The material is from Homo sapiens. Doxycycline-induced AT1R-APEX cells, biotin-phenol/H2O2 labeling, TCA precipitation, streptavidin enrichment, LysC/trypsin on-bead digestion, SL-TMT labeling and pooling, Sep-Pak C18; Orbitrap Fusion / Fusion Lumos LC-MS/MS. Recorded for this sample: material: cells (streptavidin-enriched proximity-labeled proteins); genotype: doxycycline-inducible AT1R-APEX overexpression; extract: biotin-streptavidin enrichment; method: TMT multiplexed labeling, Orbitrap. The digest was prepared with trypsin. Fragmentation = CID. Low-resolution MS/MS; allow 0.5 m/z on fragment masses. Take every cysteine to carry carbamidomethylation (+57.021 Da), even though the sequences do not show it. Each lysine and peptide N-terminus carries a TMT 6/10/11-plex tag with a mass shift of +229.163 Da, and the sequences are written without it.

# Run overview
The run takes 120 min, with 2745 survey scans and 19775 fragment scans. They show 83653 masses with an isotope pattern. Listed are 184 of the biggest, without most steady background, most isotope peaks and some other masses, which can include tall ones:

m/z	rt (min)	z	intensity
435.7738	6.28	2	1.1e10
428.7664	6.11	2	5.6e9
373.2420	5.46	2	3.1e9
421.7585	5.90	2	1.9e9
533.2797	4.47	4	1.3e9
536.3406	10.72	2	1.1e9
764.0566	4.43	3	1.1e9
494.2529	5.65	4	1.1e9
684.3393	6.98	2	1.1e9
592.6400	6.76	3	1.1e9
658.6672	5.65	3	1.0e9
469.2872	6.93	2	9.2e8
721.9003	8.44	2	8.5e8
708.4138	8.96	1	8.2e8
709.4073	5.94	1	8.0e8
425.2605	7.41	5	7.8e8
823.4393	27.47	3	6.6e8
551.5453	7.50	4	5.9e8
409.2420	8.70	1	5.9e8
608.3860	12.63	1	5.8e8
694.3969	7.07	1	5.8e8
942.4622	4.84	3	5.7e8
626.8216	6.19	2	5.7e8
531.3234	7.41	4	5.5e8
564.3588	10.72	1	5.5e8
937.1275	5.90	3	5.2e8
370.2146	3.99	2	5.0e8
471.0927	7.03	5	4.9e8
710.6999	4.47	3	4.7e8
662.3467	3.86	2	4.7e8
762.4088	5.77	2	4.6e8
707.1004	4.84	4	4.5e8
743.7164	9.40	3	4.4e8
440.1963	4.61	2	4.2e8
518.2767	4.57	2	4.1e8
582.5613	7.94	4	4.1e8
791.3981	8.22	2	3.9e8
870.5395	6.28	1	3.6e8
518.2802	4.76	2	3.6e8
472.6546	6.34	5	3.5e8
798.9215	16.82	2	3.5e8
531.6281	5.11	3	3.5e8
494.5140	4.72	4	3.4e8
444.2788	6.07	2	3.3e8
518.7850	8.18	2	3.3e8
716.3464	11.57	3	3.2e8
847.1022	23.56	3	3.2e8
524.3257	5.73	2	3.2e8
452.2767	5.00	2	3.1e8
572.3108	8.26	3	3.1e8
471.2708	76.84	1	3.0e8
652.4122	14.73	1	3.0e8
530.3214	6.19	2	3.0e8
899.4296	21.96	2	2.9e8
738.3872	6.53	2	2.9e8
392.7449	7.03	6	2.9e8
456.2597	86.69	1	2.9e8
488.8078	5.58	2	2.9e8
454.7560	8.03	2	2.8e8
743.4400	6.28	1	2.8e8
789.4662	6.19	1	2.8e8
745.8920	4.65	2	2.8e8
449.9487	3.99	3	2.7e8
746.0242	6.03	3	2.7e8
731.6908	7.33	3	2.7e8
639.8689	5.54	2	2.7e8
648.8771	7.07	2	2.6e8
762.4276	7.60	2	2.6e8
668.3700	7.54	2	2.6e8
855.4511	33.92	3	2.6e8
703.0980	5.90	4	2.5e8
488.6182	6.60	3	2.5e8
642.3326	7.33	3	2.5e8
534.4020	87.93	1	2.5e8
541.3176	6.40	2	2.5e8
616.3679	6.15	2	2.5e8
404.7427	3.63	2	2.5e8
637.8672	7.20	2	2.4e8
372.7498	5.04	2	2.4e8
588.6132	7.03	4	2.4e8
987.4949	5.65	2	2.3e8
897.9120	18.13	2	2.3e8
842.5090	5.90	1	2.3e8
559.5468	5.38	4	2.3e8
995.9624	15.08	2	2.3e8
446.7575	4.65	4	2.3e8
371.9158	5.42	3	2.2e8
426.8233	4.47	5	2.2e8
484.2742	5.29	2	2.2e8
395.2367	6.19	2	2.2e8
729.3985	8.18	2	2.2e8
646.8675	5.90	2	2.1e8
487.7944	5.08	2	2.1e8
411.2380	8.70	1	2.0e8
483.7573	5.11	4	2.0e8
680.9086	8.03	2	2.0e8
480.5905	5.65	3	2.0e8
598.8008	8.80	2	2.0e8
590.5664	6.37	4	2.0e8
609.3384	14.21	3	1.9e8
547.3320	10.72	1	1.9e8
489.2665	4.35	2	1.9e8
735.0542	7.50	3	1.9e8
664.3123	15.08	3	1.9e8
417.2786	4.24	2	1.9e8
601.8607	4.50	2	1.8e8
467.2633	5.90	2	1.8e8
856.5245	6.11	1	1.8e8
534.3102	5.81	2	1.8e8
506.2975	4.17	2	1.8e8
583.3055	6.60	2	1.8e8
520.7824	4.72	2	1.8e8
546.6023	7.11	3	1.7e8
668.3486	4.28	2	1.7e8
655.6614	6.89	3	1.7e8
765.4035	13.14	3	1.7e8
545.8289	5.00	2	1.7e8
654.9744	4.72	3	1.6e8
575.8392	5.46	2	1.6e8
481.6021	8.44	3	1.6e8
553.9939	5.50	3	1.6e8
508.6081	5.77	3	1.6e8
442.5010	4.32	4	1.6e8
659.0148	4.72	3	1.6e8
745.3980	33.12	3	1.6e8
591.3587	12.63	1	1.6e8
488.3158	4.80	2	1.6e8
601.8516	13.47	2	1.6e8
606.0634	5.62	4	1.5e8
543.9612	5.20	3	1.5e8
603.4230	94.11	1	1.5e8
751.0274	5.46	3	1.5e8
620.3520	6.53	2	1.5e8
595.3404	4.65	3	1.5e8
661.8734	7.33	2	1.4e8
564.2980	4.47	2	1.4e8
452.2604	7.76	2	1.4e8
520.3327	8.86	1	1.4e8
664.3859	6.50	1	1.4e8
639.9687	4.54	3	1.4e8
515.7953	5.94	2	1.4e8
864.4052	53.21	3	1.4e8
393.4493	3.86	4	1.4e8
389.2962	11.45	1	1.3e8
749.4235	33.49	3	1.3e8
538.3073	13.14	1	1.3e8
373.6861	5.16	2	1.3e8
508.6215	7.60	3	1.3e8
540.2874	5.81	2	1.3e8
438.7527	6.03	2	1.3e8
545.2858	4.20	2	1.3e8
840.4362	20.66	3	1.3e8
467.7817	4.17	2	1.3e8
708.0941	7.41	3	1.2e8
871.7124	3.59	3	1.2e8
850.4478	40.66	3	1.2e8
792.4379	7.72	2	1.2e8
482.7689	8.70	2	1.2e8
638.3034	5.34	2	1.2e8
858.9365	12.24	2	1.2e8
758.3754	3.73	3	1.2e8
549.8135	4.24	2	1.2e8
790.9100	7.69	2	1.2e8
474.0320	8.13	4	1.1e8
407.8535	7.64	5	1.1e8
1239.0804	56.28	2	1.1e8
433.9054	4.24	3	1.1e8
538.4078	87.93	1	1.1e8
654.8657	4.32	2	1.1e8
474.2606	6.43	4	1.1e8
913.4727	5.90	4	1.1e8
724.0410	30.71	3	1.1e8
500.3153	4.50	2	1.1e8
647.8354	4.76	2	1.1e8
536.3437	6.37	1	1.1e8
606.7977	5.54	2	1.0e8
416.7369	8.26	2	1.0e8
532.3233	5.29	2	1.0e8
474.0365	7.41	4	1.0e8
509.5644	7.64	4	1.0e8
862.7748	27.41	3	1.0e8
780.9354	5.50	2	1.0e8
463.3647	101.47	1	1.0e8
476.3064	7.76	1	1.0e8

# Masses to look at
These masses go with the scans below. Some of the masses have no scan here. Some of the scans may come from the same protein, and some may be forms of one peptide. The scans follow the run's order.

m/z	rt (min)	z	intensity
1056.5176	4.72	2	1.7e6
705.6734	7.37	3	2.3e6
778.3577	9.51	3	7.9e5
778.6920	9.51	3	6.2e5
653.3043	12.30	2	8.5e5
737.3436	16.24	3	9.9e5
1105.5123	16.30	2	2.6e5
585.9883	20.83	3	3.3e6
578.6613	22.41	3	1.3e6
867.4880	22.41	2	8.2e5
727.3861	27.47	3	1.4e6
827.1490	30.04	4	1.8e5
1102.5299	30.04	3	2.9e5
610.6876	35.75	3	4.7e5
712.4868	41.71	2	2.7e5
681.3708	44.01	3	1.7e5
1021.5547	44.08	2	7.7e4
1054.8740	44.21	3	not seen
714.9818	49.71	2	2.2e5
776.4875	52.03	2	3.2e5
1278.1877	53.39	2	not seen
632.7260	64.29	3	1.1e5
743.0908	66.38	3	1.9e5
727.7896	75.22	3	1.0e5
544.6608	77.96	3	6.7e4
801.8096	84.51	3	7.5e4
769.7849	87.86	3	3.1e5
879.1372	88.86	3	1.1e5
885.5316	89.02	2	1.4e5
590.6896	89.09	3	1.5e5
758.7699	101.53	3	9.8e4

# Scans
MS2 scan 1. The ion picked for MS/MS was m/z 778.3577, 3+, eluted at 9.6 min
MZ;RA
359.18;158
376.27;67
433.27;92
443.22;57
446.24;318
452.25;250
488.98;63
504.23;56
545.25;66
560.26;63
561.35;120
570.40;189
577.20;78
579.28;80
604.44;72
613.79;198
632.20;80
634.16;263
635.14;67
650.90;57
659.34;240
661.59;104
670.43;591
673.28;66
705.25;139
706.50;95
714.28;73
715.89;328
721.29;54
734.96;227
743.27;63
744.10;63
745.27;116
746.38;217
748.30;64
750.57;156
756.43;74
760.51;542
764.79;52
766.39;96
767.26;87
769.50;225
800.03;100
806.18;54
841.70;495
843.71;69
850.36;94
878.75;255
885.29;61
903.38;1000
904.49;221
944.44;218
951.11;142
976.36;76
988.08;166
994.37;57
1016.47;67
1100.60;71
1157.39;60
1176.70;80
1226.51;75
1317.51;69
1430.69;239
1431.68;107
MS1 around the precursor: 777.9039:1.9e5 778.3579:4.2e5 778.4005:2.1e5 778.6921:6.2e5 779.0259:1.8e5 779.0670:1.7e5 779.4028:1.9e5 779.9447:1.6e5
Ranking: {"TASDTDSSYCIPTAGMSPSR": "99%"}
What each peak is: 359.18 is y3; 446.24 is y4; 452.25 is y9(2+); 560.26 is y5-NH3; 577.20 is y5; 604.44 is b4; 634.16 is y6; 635.14 is y6 M+1; 659.34 is b10(2+); 670.43 is y12(2+); 705.25 is y7 or b5; 715.89 is b11(2+); 748.30 is y14-H2O(2+); 841.70 is b14-H2O(2+); 850.36 is b14(2+); 878.75 is b15(2+); 885.29 is y9-H2O; 903.38 is y9; 904.49 is y9 M+1; 944.44 is b16(2+); 976.36 is b8-H2O; 988.08 is b17(2+); 994.37 is b8; 1016.47 is y10; 1157.39 is b9; 1176.70 is y11; 1317.51 is b10; 1430.69 is b11; 1431.68 is b11 M+1

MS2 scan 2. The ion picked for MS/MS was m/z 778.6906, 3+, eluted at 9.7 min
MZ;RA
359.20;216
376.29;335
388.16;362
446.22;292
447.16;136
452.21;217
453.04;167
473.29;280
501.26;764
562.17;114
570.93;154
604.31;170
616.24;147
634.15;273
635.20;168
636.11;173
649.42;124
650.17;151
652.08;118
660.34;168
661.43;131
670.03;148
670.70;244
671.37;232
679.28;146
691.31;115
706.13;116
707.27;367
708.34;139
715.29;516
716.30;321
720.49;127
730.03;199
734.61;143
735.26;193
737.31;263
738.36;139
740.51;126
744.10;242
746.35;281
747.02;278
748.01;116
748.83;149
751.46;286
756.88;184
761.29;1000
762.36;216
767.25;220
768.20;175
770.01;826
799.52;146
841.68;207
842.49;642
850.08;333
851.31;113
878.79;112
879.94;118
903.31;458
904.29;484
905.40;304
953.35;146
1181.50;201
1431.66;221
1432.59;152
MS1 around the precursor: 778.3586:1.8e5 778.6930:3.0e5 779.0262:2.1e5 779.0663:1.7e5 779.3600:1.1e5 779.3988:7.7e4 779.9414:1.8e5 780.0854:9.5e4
Ranking: {"TASDTDSSYCIPTAGMSPSR isolated at M+1": "60%"}
What each peak is: 359.20 is y3; 446.22 is y4; 452.21 is y9(2+); 604.31 is b4; 616.24 is y6-H2O; 634.15 is y6; 650.17 is b10-H2O(2+); 670.70 is y12(2+); 850.08 is b14(2+); 878.79 is b15(2+); 903.31 is y9

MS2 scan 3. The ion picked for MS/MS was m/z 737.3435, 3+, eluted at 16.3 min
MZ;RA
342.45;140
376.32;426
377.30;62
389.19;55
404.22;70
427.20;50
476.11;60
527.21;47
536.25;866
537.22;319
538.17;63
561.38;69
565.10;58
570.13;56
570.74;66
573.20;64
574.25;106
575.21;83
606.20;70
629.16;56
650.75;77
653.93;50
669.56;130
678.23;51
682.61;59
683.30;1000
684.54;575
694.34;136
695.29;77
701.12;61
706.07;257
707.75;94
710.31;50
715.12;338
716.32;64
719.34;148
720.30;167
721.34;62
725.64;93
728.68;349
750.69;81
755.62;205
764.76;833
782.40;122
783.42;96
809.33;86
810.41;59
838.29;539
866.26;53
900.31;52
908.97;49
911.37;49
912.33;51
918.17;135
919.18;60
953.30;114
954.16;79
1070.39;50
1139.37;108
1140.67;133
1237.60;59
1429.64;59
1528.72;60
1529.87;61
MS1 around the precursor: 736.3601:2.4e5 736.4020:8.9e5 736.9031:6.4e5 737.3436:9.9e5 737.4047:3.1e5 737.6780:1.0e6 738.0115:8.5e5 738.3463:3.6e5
Ranking: {"TSFEDGSGECEVFCK": "99%"}
What each peak is: 342.45 is y3(2+); 376.32 is y1; 377.30 is y1 M+1; 536.25 is y2; 537.22 is y2 M+1; 561.38 is b9-H2O(2+); 570.13 is b9(2+); 629.16 is y8(2+); 683.30 is y3; 694.34 is b4; 695.29 is b4 M+1; 715.12 is b11(2+); 764.76 is b12(2+); 782.40 is y4; 809.33 is b5; 838.29 is b13(2+); 866.26 is b6; 908.97 is b14-H2O(2+); 911.37 is y5; 918.17 is b14(2+); 953.30 is b7; 954.16 is b7 M+1; 1139.37 is b9

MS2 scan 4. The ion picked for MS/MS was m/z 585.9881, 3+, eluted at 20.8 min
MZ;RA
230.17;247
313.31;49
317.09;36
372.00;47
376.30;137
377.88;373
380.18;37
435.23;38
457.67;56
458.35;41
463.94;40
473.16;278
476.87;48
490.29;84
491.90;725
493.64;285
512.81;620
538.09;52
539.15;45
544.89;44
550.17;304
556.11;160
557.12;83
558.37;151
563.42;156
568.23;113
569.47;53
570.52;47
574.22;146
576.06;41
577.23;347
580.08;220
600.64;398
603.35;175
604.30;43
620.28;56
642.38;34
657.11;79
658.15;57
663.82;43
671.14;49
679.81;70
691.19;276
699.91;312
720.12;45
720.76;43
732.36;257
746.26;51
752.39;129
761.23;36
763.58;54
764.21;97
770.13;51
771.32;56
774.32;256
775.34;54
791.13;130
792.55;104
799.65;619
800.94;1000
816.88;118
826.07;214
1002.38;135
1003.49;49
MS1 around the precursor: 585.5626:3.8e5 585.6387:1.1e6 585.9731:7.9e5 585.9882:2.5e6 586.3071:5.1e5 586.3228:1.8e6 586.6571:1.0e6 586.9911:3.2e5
Ranking: {"SLQSELDEINK plus a sodium ion in place of a proton (+21.982 Da), site not determined": "90%"}
What each peak is: 317.09 is b1; 376.30 is y1; 473.16 is y2-NH3; 490.29 is y2; 491.90 is y6(2+); 512.81 is b7(2+); 556.11 is y7(2+); 558.37 is b3; 568.23 is b8-H2O(2+); 577.23 is b8(2+); 580.08 is p-H2O(3+); 603.35 is y3; 604.30 is y3 M+1; 663.82 is y9(2+); 691.19 is b10(2+); 732.36 is y4; 774.32 is b5; 775.34 is b5 M+1

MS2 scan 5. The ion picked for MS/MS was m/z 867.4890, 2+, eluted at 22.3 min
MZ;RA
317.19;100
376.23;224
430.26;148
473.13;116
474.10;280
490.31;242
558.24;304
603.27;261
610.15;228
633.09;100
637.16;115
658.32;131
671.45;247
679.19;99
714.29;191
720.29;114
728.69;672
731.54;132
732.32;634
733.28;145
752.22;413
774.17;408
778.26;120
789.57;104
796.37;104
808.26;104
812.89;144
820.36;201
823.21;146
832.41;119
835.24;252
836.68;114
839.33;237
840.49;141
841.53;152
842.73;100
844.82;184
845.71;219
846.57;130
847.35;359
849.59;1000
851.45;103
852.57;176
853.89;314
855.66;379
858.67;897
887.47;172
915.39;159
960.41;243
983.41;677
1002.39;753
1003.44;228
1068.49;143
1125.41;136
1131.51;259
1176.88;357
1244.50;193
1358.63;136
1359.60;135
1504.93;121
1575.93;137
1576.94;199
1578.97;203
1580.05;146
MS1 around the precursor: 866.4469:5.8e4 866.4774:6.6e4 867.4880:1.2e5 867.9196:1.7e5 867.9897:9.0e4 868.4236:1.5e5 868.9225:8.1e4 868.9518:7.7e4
Compared with scan 4, the neutral mass is about 21.98 Da lighter. Recurring here: scan 4's b1, b3, b5, y1, y2, y3 and y4.
Ranking: {"SLQSELDEINK": "99%"}
What each peak is: 317.19 is b1; 376.23 is y1; 430.26 is b2; 473.13 is y2-NH3; 490.31 is y2; 558.24 is b3; 603.27 is y3; 714.29 is y4-H2O; 732.32 is y4; 733.28 is y4 M+1; 774.17 is b5; 847.35 is y5; 858.67 is p-H2O(2+); 887.47 is b6; 960.41 is y6; 1002.39 is b7; 1003.44 is b7 M+1; 1131.51 is b8; 1244.50 is b9; 1358.63 is b10; 1359.60 is b10 M+1

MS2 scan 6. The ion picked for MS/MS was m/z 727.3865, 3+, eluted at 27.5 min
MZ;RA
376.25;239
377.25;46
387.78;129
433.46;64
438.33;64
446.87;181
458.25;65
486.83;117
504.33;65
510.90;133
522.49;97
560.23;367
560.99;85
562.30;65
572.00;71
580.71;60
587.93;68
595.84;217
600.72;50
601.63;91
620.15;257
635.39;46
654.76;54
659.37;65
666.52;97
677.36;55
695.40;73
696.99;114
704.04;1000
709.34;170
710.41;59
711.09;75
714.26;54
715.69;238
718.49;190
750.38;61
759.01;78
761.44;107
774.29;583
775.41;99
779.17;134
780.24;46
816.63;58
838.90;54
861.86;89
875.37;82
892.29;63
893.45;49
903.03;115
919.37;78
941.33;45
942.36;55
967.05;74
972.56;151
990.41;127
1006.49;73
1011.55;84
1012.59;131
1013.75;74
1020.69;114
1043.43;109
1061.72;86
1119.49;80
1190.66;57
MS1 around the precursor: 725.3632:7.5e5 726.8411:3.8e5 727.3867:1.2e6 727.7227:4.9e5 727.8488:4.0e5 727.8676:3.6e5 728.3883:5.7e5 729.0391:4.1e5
Ranking: {"SSVFELQVADTPDGEK": "99%"}
What each peak is: 376.25 is y1; 377.25 is y1 M+1; 387.78 is y5(2+); 446.87 is b6(2+); 560.23 is b8(2+); 562.30 is y3; 580.71 is y9(2+); 595.84 is b9(2+); 659.37 is y4-H2O; 677.36 is y4; 704.04 is b11(2+); 761.44 is b5-H2O; 774.29 is y5; 775.41 is y5 M+1; 779.17 is b5; 780.24 is b5 M+1; 875.37 is y6; 892.29 is b6; 903.03 is b15(2+); 990.41 is y7; 1119.49 is b8; 1190.66 is b9

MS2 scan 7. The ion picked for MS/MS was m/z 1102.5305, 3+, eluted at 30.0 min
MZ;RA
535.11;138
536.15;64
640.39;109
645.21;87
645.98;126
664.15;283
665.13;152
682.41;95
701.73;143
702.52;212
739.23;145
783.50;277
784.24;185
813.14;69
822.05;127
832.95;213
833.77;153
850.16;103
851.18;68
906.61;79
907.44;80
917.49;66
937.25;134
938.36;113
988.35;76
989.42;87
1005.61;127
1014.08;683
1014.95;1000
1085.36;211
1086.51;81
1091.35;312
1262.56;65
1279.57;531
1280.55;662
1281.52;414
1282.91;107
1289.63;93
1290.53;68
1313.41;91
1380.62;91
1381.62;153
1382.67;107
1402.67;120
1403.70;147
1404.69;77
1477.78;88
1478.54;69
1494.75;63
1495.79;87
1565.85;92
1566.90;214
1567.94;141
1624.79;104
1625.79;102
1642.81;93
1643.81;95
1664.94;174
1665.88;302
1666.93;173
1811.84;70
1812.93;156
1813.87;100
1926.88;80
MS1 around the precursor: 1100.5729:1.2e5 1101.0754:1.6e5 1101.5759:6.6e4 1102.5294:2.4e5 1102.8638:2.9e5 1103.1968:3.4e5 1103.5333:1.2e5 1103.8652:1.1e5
Ranking: {"VSPSSTEADGELYVFNTPSGTSSVETQMR": "90%"}
What each peak is: 535.11 is y4; 536.15 is y4 M+1; 640.39 is y12(2+); 664.15 is y5; 665.13 is y5 M+1; 783.50 is b13(2+); 813.14 is y15-NH3(2+); 832.95 is b14(2+); 850.16 is y7; 851.18 is y7 M+1; 906.61 is b15(2+); 917.49 is b7; 937.25 is y8; 988.35 is b8; 1014.08 is b17(2+); 1085.36 is b9-H2O; 1086.51 is b9-H2O M+1; 1262.56 is y12-NH3; 1279.57 is y12; 1289.63 is b11; 1290.53 is b11 M+1; 1380.62 is y13; 1402.67 is b12; 1494.75 is y14; 1565.85 is b13; 1664.94 is b14; 1811.84 is b15

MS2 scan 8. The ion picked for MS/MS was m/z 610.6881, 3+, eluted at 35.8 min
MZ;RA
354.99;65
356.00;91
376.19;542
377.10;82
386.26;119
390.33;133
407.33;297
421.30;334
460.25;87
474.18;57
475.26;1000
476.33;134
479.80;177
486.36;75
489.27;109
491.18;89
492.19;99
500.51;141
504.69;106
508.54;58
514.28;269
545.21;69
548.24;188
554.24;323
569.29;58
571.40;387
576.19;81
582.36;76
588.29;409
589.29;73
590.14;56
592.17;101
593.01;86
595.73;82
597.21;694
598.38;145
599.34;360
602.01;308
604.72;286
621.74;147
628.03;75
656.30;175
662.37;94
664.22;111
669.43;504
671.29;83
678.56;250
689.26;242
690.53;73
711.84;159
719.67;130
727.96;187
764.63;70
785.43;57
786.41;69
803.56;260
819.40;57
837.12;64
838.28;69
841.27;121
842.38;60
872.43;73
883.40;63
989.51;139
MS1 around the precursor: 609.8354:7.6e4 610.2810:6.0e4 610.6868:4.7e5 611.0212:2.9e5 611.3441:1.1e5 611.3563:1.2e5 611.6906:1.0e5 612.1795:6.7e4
Ranking: {"VMHPFWNTIVK": "99%"}
What each peak is: 376.19 is y1; 377.10 is y1 M+1; 421.30 is b5(2+); 460.25 is b2; 475.26 is y2; 476.33 is y2 M+1; 486.36 is y6-H2O(2+); 514.28 is b6(2+); 571.40 is b7(2+); 588.29 is y3; 589.29 is y3 M+1; 597.21 is b3; 598.38 is b3 M+1; 604.72 is p-H2O(3+); 621.74 is b8(2+); 669.43 is b9-H2O(2+); 678.56 is b9(2+); 689.26 is y4; 727.96 is b10(2+); 785.43 is y5-H2O; 786.41 is y5-NH3; 803.56 is y5; 841.27 is b5; 842.38 is b5 M+1; 989.51 is y6

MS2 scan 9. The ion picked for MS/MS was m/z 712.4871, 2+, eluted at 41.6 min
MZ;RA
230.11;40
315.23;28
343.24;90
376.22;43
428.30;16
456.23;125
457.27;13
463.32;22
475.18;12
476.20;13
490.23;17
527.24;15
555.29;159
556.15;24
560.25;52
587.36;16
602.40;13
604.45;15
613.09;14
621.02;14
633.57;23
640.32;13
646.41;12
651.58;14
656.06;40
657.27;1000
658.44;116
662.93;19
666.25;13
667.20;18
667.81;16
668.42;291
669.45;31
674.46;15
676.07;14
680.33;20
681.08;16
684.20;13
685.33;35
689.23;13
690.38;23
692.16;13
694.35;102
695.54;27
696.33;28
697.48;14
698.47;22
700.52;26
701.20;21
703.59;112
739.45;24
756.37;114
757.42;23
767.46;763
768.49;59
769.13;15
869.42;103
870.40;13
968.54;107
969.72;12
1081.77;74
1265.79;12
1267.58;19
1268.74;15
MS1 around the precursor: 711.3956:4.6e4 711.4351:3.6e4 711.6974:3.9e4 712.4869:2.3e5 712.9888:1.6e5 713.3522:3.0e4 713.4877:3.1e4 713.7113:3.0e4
Ranking: {"LIVLVPPSK": "90%", "LLVLVPPSK": "10%"}
What each peak is, taking the likeliest candidate: 315.23 is a1; 343.24 is b1; 376.22 is y1; 456.23 is b2; 457.27 is b2 M+1; 463.32 is y2; 555.29 is b3; 556.15 is b3 M+1; 560.25 is y3; 657.27 is y4; 658.44 is y4 M+1; 668.42 is b4; 669.45 is b4 M+1; 703.59 is p-H2O(2+); 756.37 is y5; 757.42 is y5 M+1; 767.46 is b5; 768.49 is b5 M+1; 869.42 is y6; 870.40 is y6 M+1; 968.54 is y7; 969.72 is y7 M+1; 1081.77 is y8

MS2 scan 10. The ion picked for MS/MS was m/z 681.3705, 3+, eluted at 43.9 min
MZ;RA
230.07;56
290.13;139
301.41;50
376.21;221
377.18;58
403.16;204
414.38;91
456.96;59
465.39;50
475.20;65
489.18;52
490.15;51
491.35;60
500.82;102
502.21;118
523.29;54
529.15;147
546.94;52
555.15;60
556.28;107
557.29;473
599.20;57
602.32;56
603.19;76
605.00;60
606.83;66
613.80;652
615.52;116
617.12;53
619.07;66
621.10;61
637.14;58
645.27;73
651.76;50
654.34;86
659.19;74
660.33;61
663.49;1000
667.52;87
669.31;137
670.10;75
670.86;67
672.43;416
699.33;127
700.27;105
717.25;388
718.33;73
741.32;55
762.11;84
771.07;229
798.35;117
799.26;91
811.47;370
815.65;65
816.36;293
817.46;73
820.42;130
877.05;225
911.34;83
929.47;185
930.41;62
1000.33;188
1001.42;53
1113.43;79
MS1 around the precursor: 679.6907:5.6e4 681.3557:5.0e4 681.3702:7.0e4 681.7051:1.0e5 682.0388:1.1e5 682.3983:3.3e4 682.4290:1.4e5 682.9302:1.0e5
Ranking: {"AIDPDSGDILVNTVLDR": "99%"}
What each peak is: 290.13 is y2; 403.16 is y3; 465.39 is y8(2+); 500.82 is b8(2+); 502.21 is y4; 529.15 is b3; 557.29 is b9(2+); 603.19 is y5; 613.80 is b10(2+); 654.34 is b11-H2O(2+); 663.49 is b11(2+); 699.33 is y6-H2O; 717.25 is y6; 718.33 is y6 M+1; 741.32 is b5; 762.11 is b13-H2O(2+); 771.07 is b13(2+); 798.35 is y7-H2O; 811.47 is b14-H2O(2+); 816.36 is y7; 817.46 is y7 M+1; 820.42 is b14(2+); 877.05 is b15(2+); 929.47 is y8; 930.41 is y8 M+1; 1000.33 is b8; 1001.42 is b8 M+1; 1113.43 is b9

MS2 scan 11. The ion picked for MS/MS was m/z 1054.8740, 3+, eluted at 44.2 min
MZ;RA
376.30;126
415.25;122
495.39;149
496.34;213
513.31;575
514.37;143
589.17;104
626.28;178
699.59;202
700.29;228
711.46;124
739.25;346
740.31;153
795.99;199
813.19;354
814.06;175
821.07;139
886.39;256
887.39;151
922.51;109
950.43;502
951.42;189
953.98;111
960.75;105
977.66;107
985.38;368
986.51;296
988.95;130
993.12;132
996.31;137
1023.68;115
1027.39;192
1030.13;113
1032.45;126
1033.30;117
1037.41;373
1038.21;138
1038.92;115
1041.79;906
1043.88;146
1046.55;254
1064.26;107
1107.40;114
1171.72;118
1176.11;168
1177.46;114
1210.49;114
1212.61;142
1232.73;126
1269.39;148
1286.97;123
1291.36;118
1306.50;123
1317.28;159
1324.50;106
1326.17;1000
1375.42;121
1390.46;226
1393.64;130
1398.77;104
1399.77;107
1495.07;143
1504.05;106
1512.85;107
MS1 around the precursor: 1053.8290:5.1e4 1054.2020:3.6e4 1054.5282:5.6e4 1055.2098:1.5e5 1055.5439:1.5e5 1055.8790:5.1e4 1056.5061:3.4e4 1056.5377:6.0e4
Ranking: {"ANPNIFVGENILEESENLHNADQPLR": "99%"}
What each peak is: 415.25 is b2; 513.31 is y4; 514.37 is y4 M+1; 589.17 is y15(3+) or y10(2+); 626.28 is b4; 739.25 is b5; 740.31 is b5 M+1; 813.19 is y7; 814.06 is y7 M+1; 821.07 is b13(2+); 886.39 is b6; 887.39 is b6 M+1; 950.43 is y8; 951.42 is y8 M+1; 985.38 is b7; 996.31 is y17(2+); 1041.79 is b17-H2O(2+); 1046.55 is y9-NH3; 1107.40 is b18(2+); 1171.72 is b9; 1177.46 is y10; 1212.61 is y21(2+); 1232.73 is b20(2+); 1269.39 is y22(2+); 1306.50 is y11; 1326.17 is y23(2+); 1393.64 is y12; 1398.77 is b11; 1399.77 is b11 M+1; 1495.07 is b25(2+)

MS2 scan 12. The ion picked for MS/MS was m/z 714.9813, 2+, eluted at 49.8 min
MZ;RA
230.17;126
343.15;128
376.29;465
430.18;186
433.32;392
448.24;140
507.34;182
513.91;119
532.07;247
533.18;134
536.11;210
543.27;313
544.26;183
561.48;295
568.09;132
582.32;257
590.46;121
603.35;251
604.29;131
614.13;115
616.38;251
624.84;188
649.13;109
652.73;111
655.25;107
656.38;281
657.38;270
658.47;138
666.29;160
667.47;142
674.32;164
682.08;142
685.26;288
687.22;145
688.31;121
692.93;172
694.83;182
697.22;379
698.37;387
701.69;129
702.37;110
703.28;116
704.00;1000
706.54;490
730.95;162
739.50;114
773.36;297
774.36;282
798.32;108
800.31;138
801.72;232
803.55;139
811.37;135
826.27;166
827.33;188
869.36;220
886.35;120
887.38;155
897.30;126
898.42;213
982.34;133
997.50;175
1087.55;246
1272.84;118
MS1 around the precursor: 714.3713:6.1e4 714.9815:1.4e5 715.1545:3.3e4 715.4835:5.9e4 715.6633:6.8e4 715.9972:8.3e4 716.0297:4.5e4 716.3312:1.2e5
Ranking: {"ISLIGLAVGK": "99%"}
What each peak is: 343.15 is b1; 376.29 is y1; 430.18 is b2; 433.32 is y2; 543.27 is b3; 603.35 is y4; 604.29 is y4 M+1; 656.38 is b4; 773.36 is y6; 886.35 is y7

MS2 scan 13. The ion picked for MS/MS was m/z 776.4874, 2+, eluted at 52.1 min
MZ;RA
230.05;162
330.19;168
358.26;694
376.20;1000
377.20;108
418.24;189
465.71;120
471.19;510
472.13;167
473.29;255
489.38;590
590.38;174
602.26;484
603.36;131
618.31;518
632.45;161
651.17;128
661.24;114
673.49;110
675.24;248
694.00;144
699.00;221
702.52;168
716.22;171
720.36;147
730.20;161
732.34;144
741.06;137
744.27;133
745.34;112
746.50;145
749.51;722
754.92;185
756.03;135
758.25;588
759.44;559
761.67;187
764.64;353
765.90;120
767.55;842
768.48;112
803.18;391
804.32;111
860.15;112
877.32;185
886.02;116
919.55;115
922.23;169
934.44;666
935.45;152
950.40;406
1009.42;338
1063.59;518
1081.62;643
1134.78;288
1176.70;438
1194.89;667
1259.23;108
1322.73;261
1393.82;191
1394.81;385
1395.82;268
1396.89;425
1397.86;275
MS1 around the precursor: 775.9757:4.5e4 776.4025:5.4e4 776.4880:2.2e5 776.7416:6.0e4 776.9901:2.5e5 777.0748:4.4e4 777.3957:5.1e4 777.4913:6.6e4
Ranking: {"QLFGQFLLK": "99%"}
What each peak is: 330.19 is a1; 358.26 is b1; 376.20 is y1; 377.20 is y1 M+1; 471.19 is b2; 472.13 is b2 M+1; 489.38 is y2; 590.38 is a3; 602.26 is y3; 603.36 is y3 M+1; 618.31 is b3; 675.24 is b4; 732.34 is y4-NH3; 749.51 is y4; 767.55 is p-H2O(2+); 803.18 is b5; 804.32 is b5 M+1; 877.32 is y5; 934.44 is y6; 935.45 is y6 M+1; 950.40 is b6; 1063.59 is b7; 1081.62 is y7; 1176.70 is b8; 1194.89 is y8

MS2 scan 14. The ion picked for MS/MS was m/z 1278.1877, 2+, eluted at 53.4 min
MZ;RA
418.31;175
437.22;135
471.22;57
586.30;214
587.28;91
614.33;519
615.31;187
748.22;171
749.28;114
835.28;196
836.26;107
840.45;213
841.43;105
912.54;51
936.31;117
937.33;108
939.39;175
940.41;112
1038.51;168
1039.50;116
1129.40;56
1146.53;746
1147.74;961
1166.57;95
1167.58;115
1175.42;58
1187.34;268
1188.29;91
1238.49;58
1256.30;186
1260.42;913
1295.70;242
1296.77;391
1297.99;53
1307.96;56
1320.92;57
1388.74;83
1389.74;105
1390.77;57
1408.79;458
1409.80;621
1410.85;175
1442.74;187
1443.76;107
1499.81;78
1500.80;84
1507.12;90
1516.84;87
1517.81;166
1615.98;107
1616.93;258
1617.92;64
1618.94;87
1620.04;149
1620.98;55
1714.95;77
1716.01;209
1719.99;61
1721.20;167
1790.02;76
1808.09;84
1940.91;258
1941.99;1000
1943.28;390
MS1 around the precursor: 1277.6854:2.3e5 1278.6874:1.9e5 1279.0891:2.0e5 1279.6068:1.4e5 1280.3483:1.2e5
Ranking: {"STPVPEVVQELPLTSPVDDFR isolated at M+1": "95%"}
What each peak is: 418.31 is b2; 437.22 is y3; 586.30 is a4; 614.33 is b4; 615.31 is b4 M+1; 748.22 is y6; 835.28 is y7; 836.26 is y7 M+1; 840.45 is b6; 841.43 is b6 M+1; 936.31 is y8; 939.39 is b7; 940.41 is b7 M+1; 1038.51 is b8; 1039.50 is b8 M+1; 1129.40 is y10-NH3; 1146.53 is y10; 1166.57 is b9; 1295.70 is b10; 1388.74 is y12; 1408.79 is b11; 1499.81 is y13-NH3; 1500.80 is y13-NH3 M+1; 1516.84 is y13; 1615.98 is y14; 1618.94 is b13; 1714.95 is y15; 1719.99 is b14; 1790.02 is b15-NH3; 1940.91 is y17

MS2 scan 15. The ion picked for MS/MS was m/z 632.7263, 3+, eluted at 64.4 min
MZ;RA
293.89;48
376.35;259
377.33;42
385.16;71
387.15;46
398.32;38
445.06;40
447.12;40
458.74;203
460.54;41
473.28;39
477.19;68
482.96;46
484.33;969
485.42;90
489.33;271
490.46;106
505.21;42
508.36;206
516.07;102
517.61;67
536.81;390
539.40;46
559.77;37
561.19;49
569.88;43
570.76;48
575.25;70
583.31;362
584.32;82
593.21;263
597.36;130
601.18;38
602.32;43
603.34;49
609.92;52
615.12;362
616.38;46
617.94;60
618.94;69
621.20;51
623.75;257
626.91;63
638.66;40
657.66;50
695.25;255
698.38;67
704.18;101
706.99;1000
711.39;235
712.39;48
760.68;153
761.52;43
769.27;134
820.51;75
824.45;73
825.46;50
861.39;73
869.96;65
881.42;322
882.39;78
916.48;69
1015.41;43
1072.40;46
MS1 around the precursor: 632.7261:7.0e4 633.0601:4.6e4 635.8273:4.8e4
Ranking: {"QGVALAFVGLQVPVLR": "99%"}
What each peak is: 458.74 is b7(2+); 484.33 is y4; 485.42 is y4 M+1; 508.36 is b8(2+); 536.81 is b9(2+); 583.31 is y5; 584.32 is y5 M+1; 593.21 is b10(2+); 698.38 is b5; 706.99 is b12(2+); 711.39 is y6; 712.39 is y6 M+1; 769.27 is b6; 824.45 is y7; 825.46 is y7 M+1; 881.42 is y8; 882.39 is y8 M+1; 916.48 is b7

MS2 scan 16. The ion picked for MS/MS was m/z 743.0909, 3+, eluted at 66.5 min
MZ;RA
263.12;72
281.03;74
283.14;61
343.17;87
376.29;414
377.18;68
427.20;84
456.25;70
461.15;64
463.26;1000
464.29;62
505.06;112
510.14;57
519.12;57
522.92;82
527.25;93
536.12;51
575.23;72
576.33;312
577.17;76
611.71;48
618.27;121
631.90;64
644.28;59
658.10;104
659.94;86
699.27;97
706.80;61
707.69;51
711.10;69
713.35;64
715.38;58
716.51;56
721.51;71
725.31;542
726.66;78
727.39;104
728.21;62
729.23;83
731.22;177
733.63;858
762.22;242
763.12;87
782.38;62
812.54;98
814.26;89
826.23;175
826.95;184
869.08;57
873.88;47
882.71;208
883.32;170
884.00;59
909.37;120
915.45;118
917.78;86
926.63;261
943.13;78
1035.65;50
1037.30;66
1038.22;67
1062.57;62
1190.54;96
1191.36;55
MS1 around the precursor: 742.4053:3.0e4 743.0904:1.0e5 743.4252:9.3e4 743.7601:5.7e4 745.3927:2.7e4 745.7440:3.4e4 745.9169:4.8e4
Ranking: {"ILASLSTFQQM(ox)WISK": "99%"}
What each peak is: 343.17 is b1; 376.29 is y1; 377.18 is y1 M+1; 456.25 is b2; 463.26 is y2; 464.29 is y2 M+1; 522.92 is b8-H2O(2+); 527.25 is b3; 576.33 is y3; 577.17 is y3 M+1; 659.94 is b10(2+); 727.39 is b5; 728.21 is b5 M+1; 733.63 is b11(2+); 762.22 is y4; 763.12 is y4 M+1; 826.23 is b12(2+); 873.88 is b13-H2O(2+); 882.71 is b13(2+); 909.37 is y5; 915.45 is b7; 926.63 is b14(2+); 943.13 is y14(2+); 1062.57 is b8; 1190.54 is b9; 1191.36 is b9 M+1

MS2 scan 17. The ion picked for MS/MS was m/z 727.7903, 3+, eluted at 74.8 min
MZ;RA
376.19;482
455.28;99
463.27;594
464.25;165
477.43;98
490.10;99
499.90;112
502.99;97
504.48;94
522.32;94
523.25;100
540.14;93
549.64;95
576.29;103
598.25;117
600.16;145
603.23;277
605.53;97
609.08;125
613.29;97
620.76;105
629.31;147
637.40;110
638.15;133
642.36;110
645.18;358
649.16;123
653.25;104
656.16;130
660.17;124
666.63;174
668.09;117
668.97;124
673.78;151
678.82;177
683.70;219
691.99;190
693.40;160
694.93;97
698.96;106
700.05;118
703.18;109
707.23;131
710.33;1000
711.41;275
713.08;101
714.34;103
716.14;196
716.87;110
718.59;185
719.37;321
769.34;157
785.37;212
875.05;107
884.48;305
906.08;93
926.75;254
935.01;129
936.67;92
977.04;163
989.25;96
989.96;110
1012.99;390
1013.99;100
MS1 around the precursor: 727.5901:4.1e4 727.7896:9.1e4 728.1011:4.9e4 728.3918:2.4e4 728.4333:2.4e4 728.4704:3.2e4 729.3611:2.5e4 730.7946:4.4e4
Ranking: unassigned

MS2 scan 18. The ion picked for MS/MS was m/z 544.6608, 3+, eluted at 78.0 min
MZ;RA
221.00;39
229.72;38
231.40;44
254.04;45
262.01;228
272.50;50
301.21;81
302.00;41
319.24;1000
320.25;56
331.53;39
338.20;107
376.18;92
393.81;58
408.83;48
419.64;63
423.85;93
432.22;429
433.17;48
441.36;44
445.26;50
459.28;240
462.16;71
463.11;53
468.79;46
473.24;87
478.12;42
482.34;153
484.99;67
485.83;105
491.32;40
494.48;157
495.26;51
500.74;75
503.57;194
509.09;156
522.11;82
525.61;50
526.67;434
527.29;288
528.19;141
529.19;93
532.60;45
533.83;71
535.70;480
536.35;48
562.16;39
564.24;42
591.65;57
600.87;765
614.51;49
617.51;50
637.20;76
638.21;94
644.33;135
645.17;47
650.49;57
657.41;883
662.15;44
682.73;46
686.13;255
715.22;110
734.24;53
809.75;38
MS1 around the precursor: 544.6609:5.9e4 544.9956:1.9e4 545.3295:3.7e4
Ranking: {"FGLEGIAAVLLGSR": "90%"}
What each peak is: 262.01 is y2; 319.24 is y3; 393.81 is y8(2+); 423.85 is b6(2+); 432.22 is y4; 433.17 is y4 M+1; 459.28 is b7(2+); 485.83 is b8-H2O(2+); 527.29 is y5-H2O; 600.87 is b10(2+); 644.33 is y6; 645.17 is y6 M+1; 657.41 is b11(2+); 686.13 is b12(2+); 715.22 is y7 or b5-H2O

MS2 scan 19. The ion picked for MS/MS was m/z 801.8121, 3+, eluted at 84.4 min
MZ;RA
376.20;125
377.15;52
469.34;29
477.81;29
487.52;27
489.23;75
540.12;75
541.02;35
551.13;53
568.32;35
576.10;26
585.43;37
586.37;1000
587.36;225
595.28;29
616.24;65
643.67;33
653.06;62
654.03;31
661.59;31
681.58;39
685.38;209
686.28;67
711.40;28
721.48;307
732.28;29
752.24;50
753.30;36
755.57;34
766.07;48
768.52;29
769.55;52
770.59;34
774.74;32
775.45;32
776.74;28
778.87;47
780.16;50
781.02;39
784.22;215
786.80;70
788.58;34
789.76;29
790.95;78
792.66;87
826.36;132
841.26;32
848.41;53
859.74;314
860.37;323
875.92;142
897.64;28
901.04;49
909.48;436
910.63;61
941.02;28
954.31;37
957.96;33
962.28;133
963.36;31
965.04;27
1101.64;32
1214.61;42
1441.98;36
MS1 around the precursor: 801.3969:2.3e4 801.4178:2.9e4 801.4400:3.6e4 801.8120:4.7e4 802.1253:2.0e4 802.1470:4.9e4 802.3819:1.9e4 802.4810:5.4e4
Ranking: {"VWTPLQFININYVPLK": "99%"}
What each peak is: 376.20 is y1; 489.23 is y2; 568.32 is y3-H2O; 586.37 is y3; 587.36 is y3 M+1; 595.28 is y8(2+); 616.24 is b3; 685.38 is y4; 686.28 is y4 M+1; 721.48 is b10(2+); 826.36 is b5; 848.41 is y5; 860.37 is b12(2+); 909.48 is b13(2+); 957.96 is b14(2+); 962.28 is y6; 963.36 is y6 M+1; 1101.64 is b7; 1214.61 is b8

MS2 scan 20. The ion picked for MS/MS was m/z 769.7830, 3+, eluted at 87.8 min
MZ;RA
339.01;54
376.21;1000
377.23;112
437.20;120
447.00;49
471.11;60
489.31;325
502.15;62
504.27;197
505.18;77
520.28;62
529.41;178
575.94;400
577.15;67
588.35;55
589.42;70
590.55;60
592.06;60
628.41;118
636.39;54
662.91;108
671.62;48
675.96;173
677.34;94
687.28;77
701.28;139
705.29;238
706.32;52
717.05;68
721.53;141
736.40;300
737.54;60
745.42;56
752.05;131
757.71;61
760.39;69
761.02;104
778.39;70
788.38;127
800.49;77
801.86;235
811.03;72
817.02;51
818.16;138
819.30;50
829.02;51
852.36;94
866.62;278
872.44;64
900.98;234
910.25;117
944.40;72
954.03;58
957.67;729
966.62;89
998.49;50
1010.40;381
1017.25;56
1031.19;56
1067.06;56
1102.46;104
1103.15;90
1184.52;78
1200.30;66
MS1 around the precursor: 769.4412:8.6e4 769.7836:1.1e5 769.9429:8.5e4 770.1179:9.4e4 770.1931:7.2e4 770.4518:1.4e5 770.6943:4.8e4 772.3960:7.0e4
Ranking: {"SLVTASPLWASFLESLK": "99%"}
What each peak is: 376.21 is y1; 377.23 is y1 M+1; 489.31 is y2; 529.41 is b3; 575.94 is y3; 628.41 is b10(2+); 662.91 is b11-H2O(2+); 687.28 is y4-H2O; 701.28 is b5; 705.29 is y4; 706.32 is y4 M+1; 736.40 is b12-H2O(2+); 745.42 is b12(2+); 788.38 is b6; 800.49 is y5-H2O; 801.86 is b13(2+); 818.16 is y5; 819.30 is y5 M+1; 866.62 is b14(2+); 900.98 is b15-H2O(2+); 910.25 is b15(2+); 957.67 is b16-H2O(2+); 966.62 is b16(2+); 998.49 is b8; 1184.52 is b9

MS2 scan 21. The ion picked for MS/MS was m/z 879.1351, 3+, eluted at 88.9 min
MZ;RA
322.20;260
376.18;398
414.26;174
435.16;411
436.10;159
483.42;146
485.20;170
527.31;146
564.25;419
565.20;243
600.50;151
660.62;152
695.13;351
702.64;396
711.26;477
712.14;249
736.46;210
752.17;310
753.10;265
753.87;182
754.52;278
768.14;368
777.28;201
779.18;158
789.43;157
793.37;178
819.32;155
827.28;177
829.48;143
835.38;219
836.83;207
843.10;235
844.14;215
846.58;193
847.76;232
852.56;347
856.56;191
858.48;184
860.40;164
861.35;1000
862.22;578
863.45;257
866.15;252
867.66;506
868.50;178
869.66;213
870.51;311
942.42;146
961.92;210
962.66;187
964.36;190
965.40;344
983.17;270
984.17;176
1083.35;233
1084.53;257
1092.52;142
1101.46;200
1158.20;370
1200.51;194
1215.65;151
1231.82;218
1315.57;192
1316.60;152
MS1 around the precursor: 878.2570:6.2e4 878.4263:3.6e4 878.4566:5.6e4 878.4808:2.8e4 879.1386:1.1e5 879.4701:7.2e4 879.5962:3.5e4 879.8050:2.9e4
Ranking: {"ALPLQLVNNQTMTTWMEIFR": "99%"}
What each peak is: 322.20 is y2; 414.26 is b2; 435.16 is y3; 436.10 is y3 M+1; 564.25 is y4; 695.13 is y5; 702.64 is b11-H2O(2+); 711.26 is b11(2+); 752.17 is b5; 768.14 is b12-H2O(2+); 777.28 is b12(2+); 779.18 is y12(2+); 827.28 is b13(2+) or y13-H2O(2+); 836.83 is y13(2+); 942.42 is y15(2+); 964.36 is y7-H2O or b7; 1083.35 is y8; 1101.46 is b17(2+); 1315.57 is y10; 1316.60 is y10 M+1

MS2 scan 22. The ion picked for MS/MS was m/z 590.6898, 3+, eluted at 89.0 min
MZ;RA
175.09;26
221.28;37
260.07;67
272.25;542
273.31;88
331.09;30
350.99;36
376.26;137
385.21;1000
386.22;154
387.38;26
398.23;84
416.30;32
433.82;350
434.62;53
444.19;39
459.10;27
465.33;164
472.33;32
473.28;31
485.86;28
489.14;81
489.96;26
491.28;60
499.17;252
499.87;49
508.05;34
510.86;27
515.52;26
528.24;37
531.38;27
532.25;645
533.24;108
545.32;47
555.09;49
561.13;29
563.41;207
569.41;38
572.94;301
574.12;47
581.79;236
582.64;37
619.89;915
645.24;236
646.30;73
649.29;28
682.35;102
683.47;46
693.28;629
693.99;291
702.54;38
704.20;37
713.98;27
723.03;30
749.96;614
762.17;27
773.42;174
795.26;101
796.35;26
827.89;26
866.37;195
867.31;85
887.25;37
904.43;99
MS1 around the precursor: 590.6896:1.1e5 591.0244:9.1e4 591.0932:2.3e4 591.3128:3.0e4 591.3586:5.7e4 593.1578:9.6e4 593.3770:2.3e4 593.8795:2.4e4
Ranking: {"EPLIIAMQIFLPR": "99%"}
What each peak is: 175.09 is y1; 272.25 is y2; 331.09 is a1; 385.21 is y3; 386.22 is y3 M+1; 398.23 is b5(2+); 433.82 is b6(2+); 499.17 is b7(2+); 532.25 is y4; 533.24 is y4 M+1; 563.41 is b8(2+); 569.41 is b3; 619.89 is b9(2+); 645.24 is y5; 646.30 is y5 M+1; 682.35 is b4; 683.47 is b4 M+1; 693.28 is b10(2+); 749.96 is b11(2+); 773.42 is y6; 866.37 is b6; 867.31 is b6 M+1; 904.43 is y7

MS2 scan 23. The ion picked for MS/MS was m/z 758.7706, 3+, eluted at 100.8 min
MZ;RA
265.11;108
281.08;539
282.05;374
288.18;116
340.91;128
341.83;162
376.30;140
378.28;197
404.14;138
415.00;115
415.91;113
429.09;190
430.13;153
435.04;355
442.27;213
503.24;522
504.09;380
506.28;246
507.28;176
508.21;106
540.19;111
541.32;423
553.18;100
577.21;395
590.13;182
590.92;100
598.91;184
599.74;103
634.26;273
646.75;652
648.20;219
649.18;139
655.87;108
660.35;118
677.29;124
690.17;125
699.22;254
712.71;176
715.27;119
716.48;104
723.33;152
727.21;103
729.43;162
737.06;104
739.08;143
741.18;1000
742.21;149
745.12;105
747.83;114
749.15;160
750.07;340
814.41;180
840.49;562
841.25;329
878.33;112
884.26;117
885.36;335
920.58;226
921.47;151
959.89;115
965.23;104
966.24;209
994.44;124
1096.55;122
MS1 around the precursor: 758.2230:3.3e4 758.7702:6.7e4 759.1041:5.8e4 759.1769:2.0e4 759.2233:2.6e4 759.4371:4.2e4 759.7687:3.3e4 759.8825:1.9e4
Ranking: {"QLALEVIVTLSETAAAM(ox)LR": "99%"}
What each peak is: 288.18 is y2; 435.04 is y3; 506.28 is y4; 577.21 is y5; 590.13 is y11(2+) or b9-H2O(2+); 598.91 is b9(2+); 648.20 is y6; 749.15 is y7; 840.49 is b14-H2O(2+); 878.33 is y8; 885.36 is b15(2+); 920.58 is b16(2+); 965.23 is y9

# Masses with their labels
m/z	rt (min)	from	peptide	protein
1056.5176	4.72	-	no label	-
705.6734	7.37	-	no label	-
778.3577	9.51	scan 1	TASDTDSSYCIPTAGMSPSR	GAB1
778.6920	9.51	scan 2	TASDTDSSYCIPTAGMSPSR isolated at M+1 (uncertain)	GAB1, if the peptide is right
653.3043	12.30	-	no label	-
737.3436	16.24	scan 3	TSFEDGSGECEVFCK	HSPA4L
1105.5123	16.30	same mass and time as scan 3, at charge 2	TSFEDGSGECEVFCK	HSPA4L
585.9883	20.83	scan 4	SLQSELDEINK and a sodium ion in place of a proton (+21.982 Da), position not fixed by the fragments	OCLN
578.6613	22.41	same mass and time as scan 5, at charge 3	SLQSELDEINK	OCLN
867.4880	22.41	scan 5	SLQSELDEINK	OCLN
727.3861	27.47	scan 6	SSVFELQVADTPDGEK	PCDH7
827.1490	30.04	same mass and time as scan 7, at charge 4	VSPSSTEADGELYVFNTPSGTSSVETQMR	GAB1
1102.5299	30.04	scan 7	VSPSSTEADGELYVFNTPSGTSSVETQMR	GAB1
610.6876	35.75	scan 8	VMHPFWNTIVK	SELENOI
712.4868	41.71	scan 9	LIVLVPPSK	F11R (or a close relative)
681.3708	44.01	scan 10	AIDPDSGDILVNTVLDR	PCDH7
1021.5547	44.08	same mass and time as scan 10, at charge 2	AIDPDSGDILVNTVLDR	PCDH7
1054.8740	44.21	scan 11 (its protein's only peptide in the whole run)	ANPNIFVGENILEESENLHNADQPLR	EIF3CL (or a close relative) (rests on one peptide)
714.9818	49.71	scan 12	ISLIGLAVGK	IPO5
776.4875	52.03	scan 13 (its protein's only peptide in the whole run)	QLFGQFLLK	JCAD (rests on one peptide)
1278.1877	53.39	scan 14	STPVPEVVQELPLTSPVDDFR isolated at M+1	OCLN
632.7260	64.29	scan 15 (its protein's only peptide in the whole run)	QGVALAFVGLQVPVLR	SLC26A11 (rests on one peptide)
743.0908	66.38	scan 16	ILASLSTFQQM(ox)WISK	ACTG1 (or a close relative)
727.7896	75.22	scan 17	no label	-
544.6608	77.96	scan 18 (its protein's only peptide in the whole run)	FGLEGIAAVLLGSR	CYP27B1 (rests on one peptide)
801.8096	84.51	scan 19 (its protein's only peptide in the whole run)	VWTPLQFININYVPLK	PXMP2 (rests on one peptide)
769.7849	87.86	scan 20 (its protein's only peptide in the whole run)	SLVTASPLWASFLESLK	ECD (rests on one peptide)
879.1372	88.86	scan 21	ALPLQLVNNQTMTTWMEIFR	IPO8
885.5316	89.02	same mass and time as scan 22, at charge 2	EPLIIAMQIFLPR	IPO8
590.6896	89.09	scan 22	EPLIIAMQIFLPR	IPO8
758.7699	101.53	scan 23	QLALEVIVTLSETAAAM(ox)LR	IPO5

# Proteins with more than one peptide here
- Scans 1 and 7: 2 peptides of GRB2-associated-binding protein 1 (GAB1, Q13480). These scans cover residues 273-301 and 365-384 of its 694 residues. Scan 2 may belong here too.
- Scans 4, 5 and 14: 2 peptides of Occludin (OCLN, Q16625). These scans cover residues 344-364 and 445-455 of its 522 residues.
- Scans 6 and 10: 2 peptides of Protocadherin-7 (PCDH7, O60245). These scans cover residues 241-256 and 583-599 of its 1069 residues.
- Scans 12 and 23: 2 peptides of Importin-5 (IPO5, O00410). These scans cover residues 277-295 and 561-570 of its 1097 residues.
- Scans 21 and 22: 2 peptides of Importin-8 (IPO8, O15397). These scans cover residues 169-181 and 215-234 of its 1037 residues.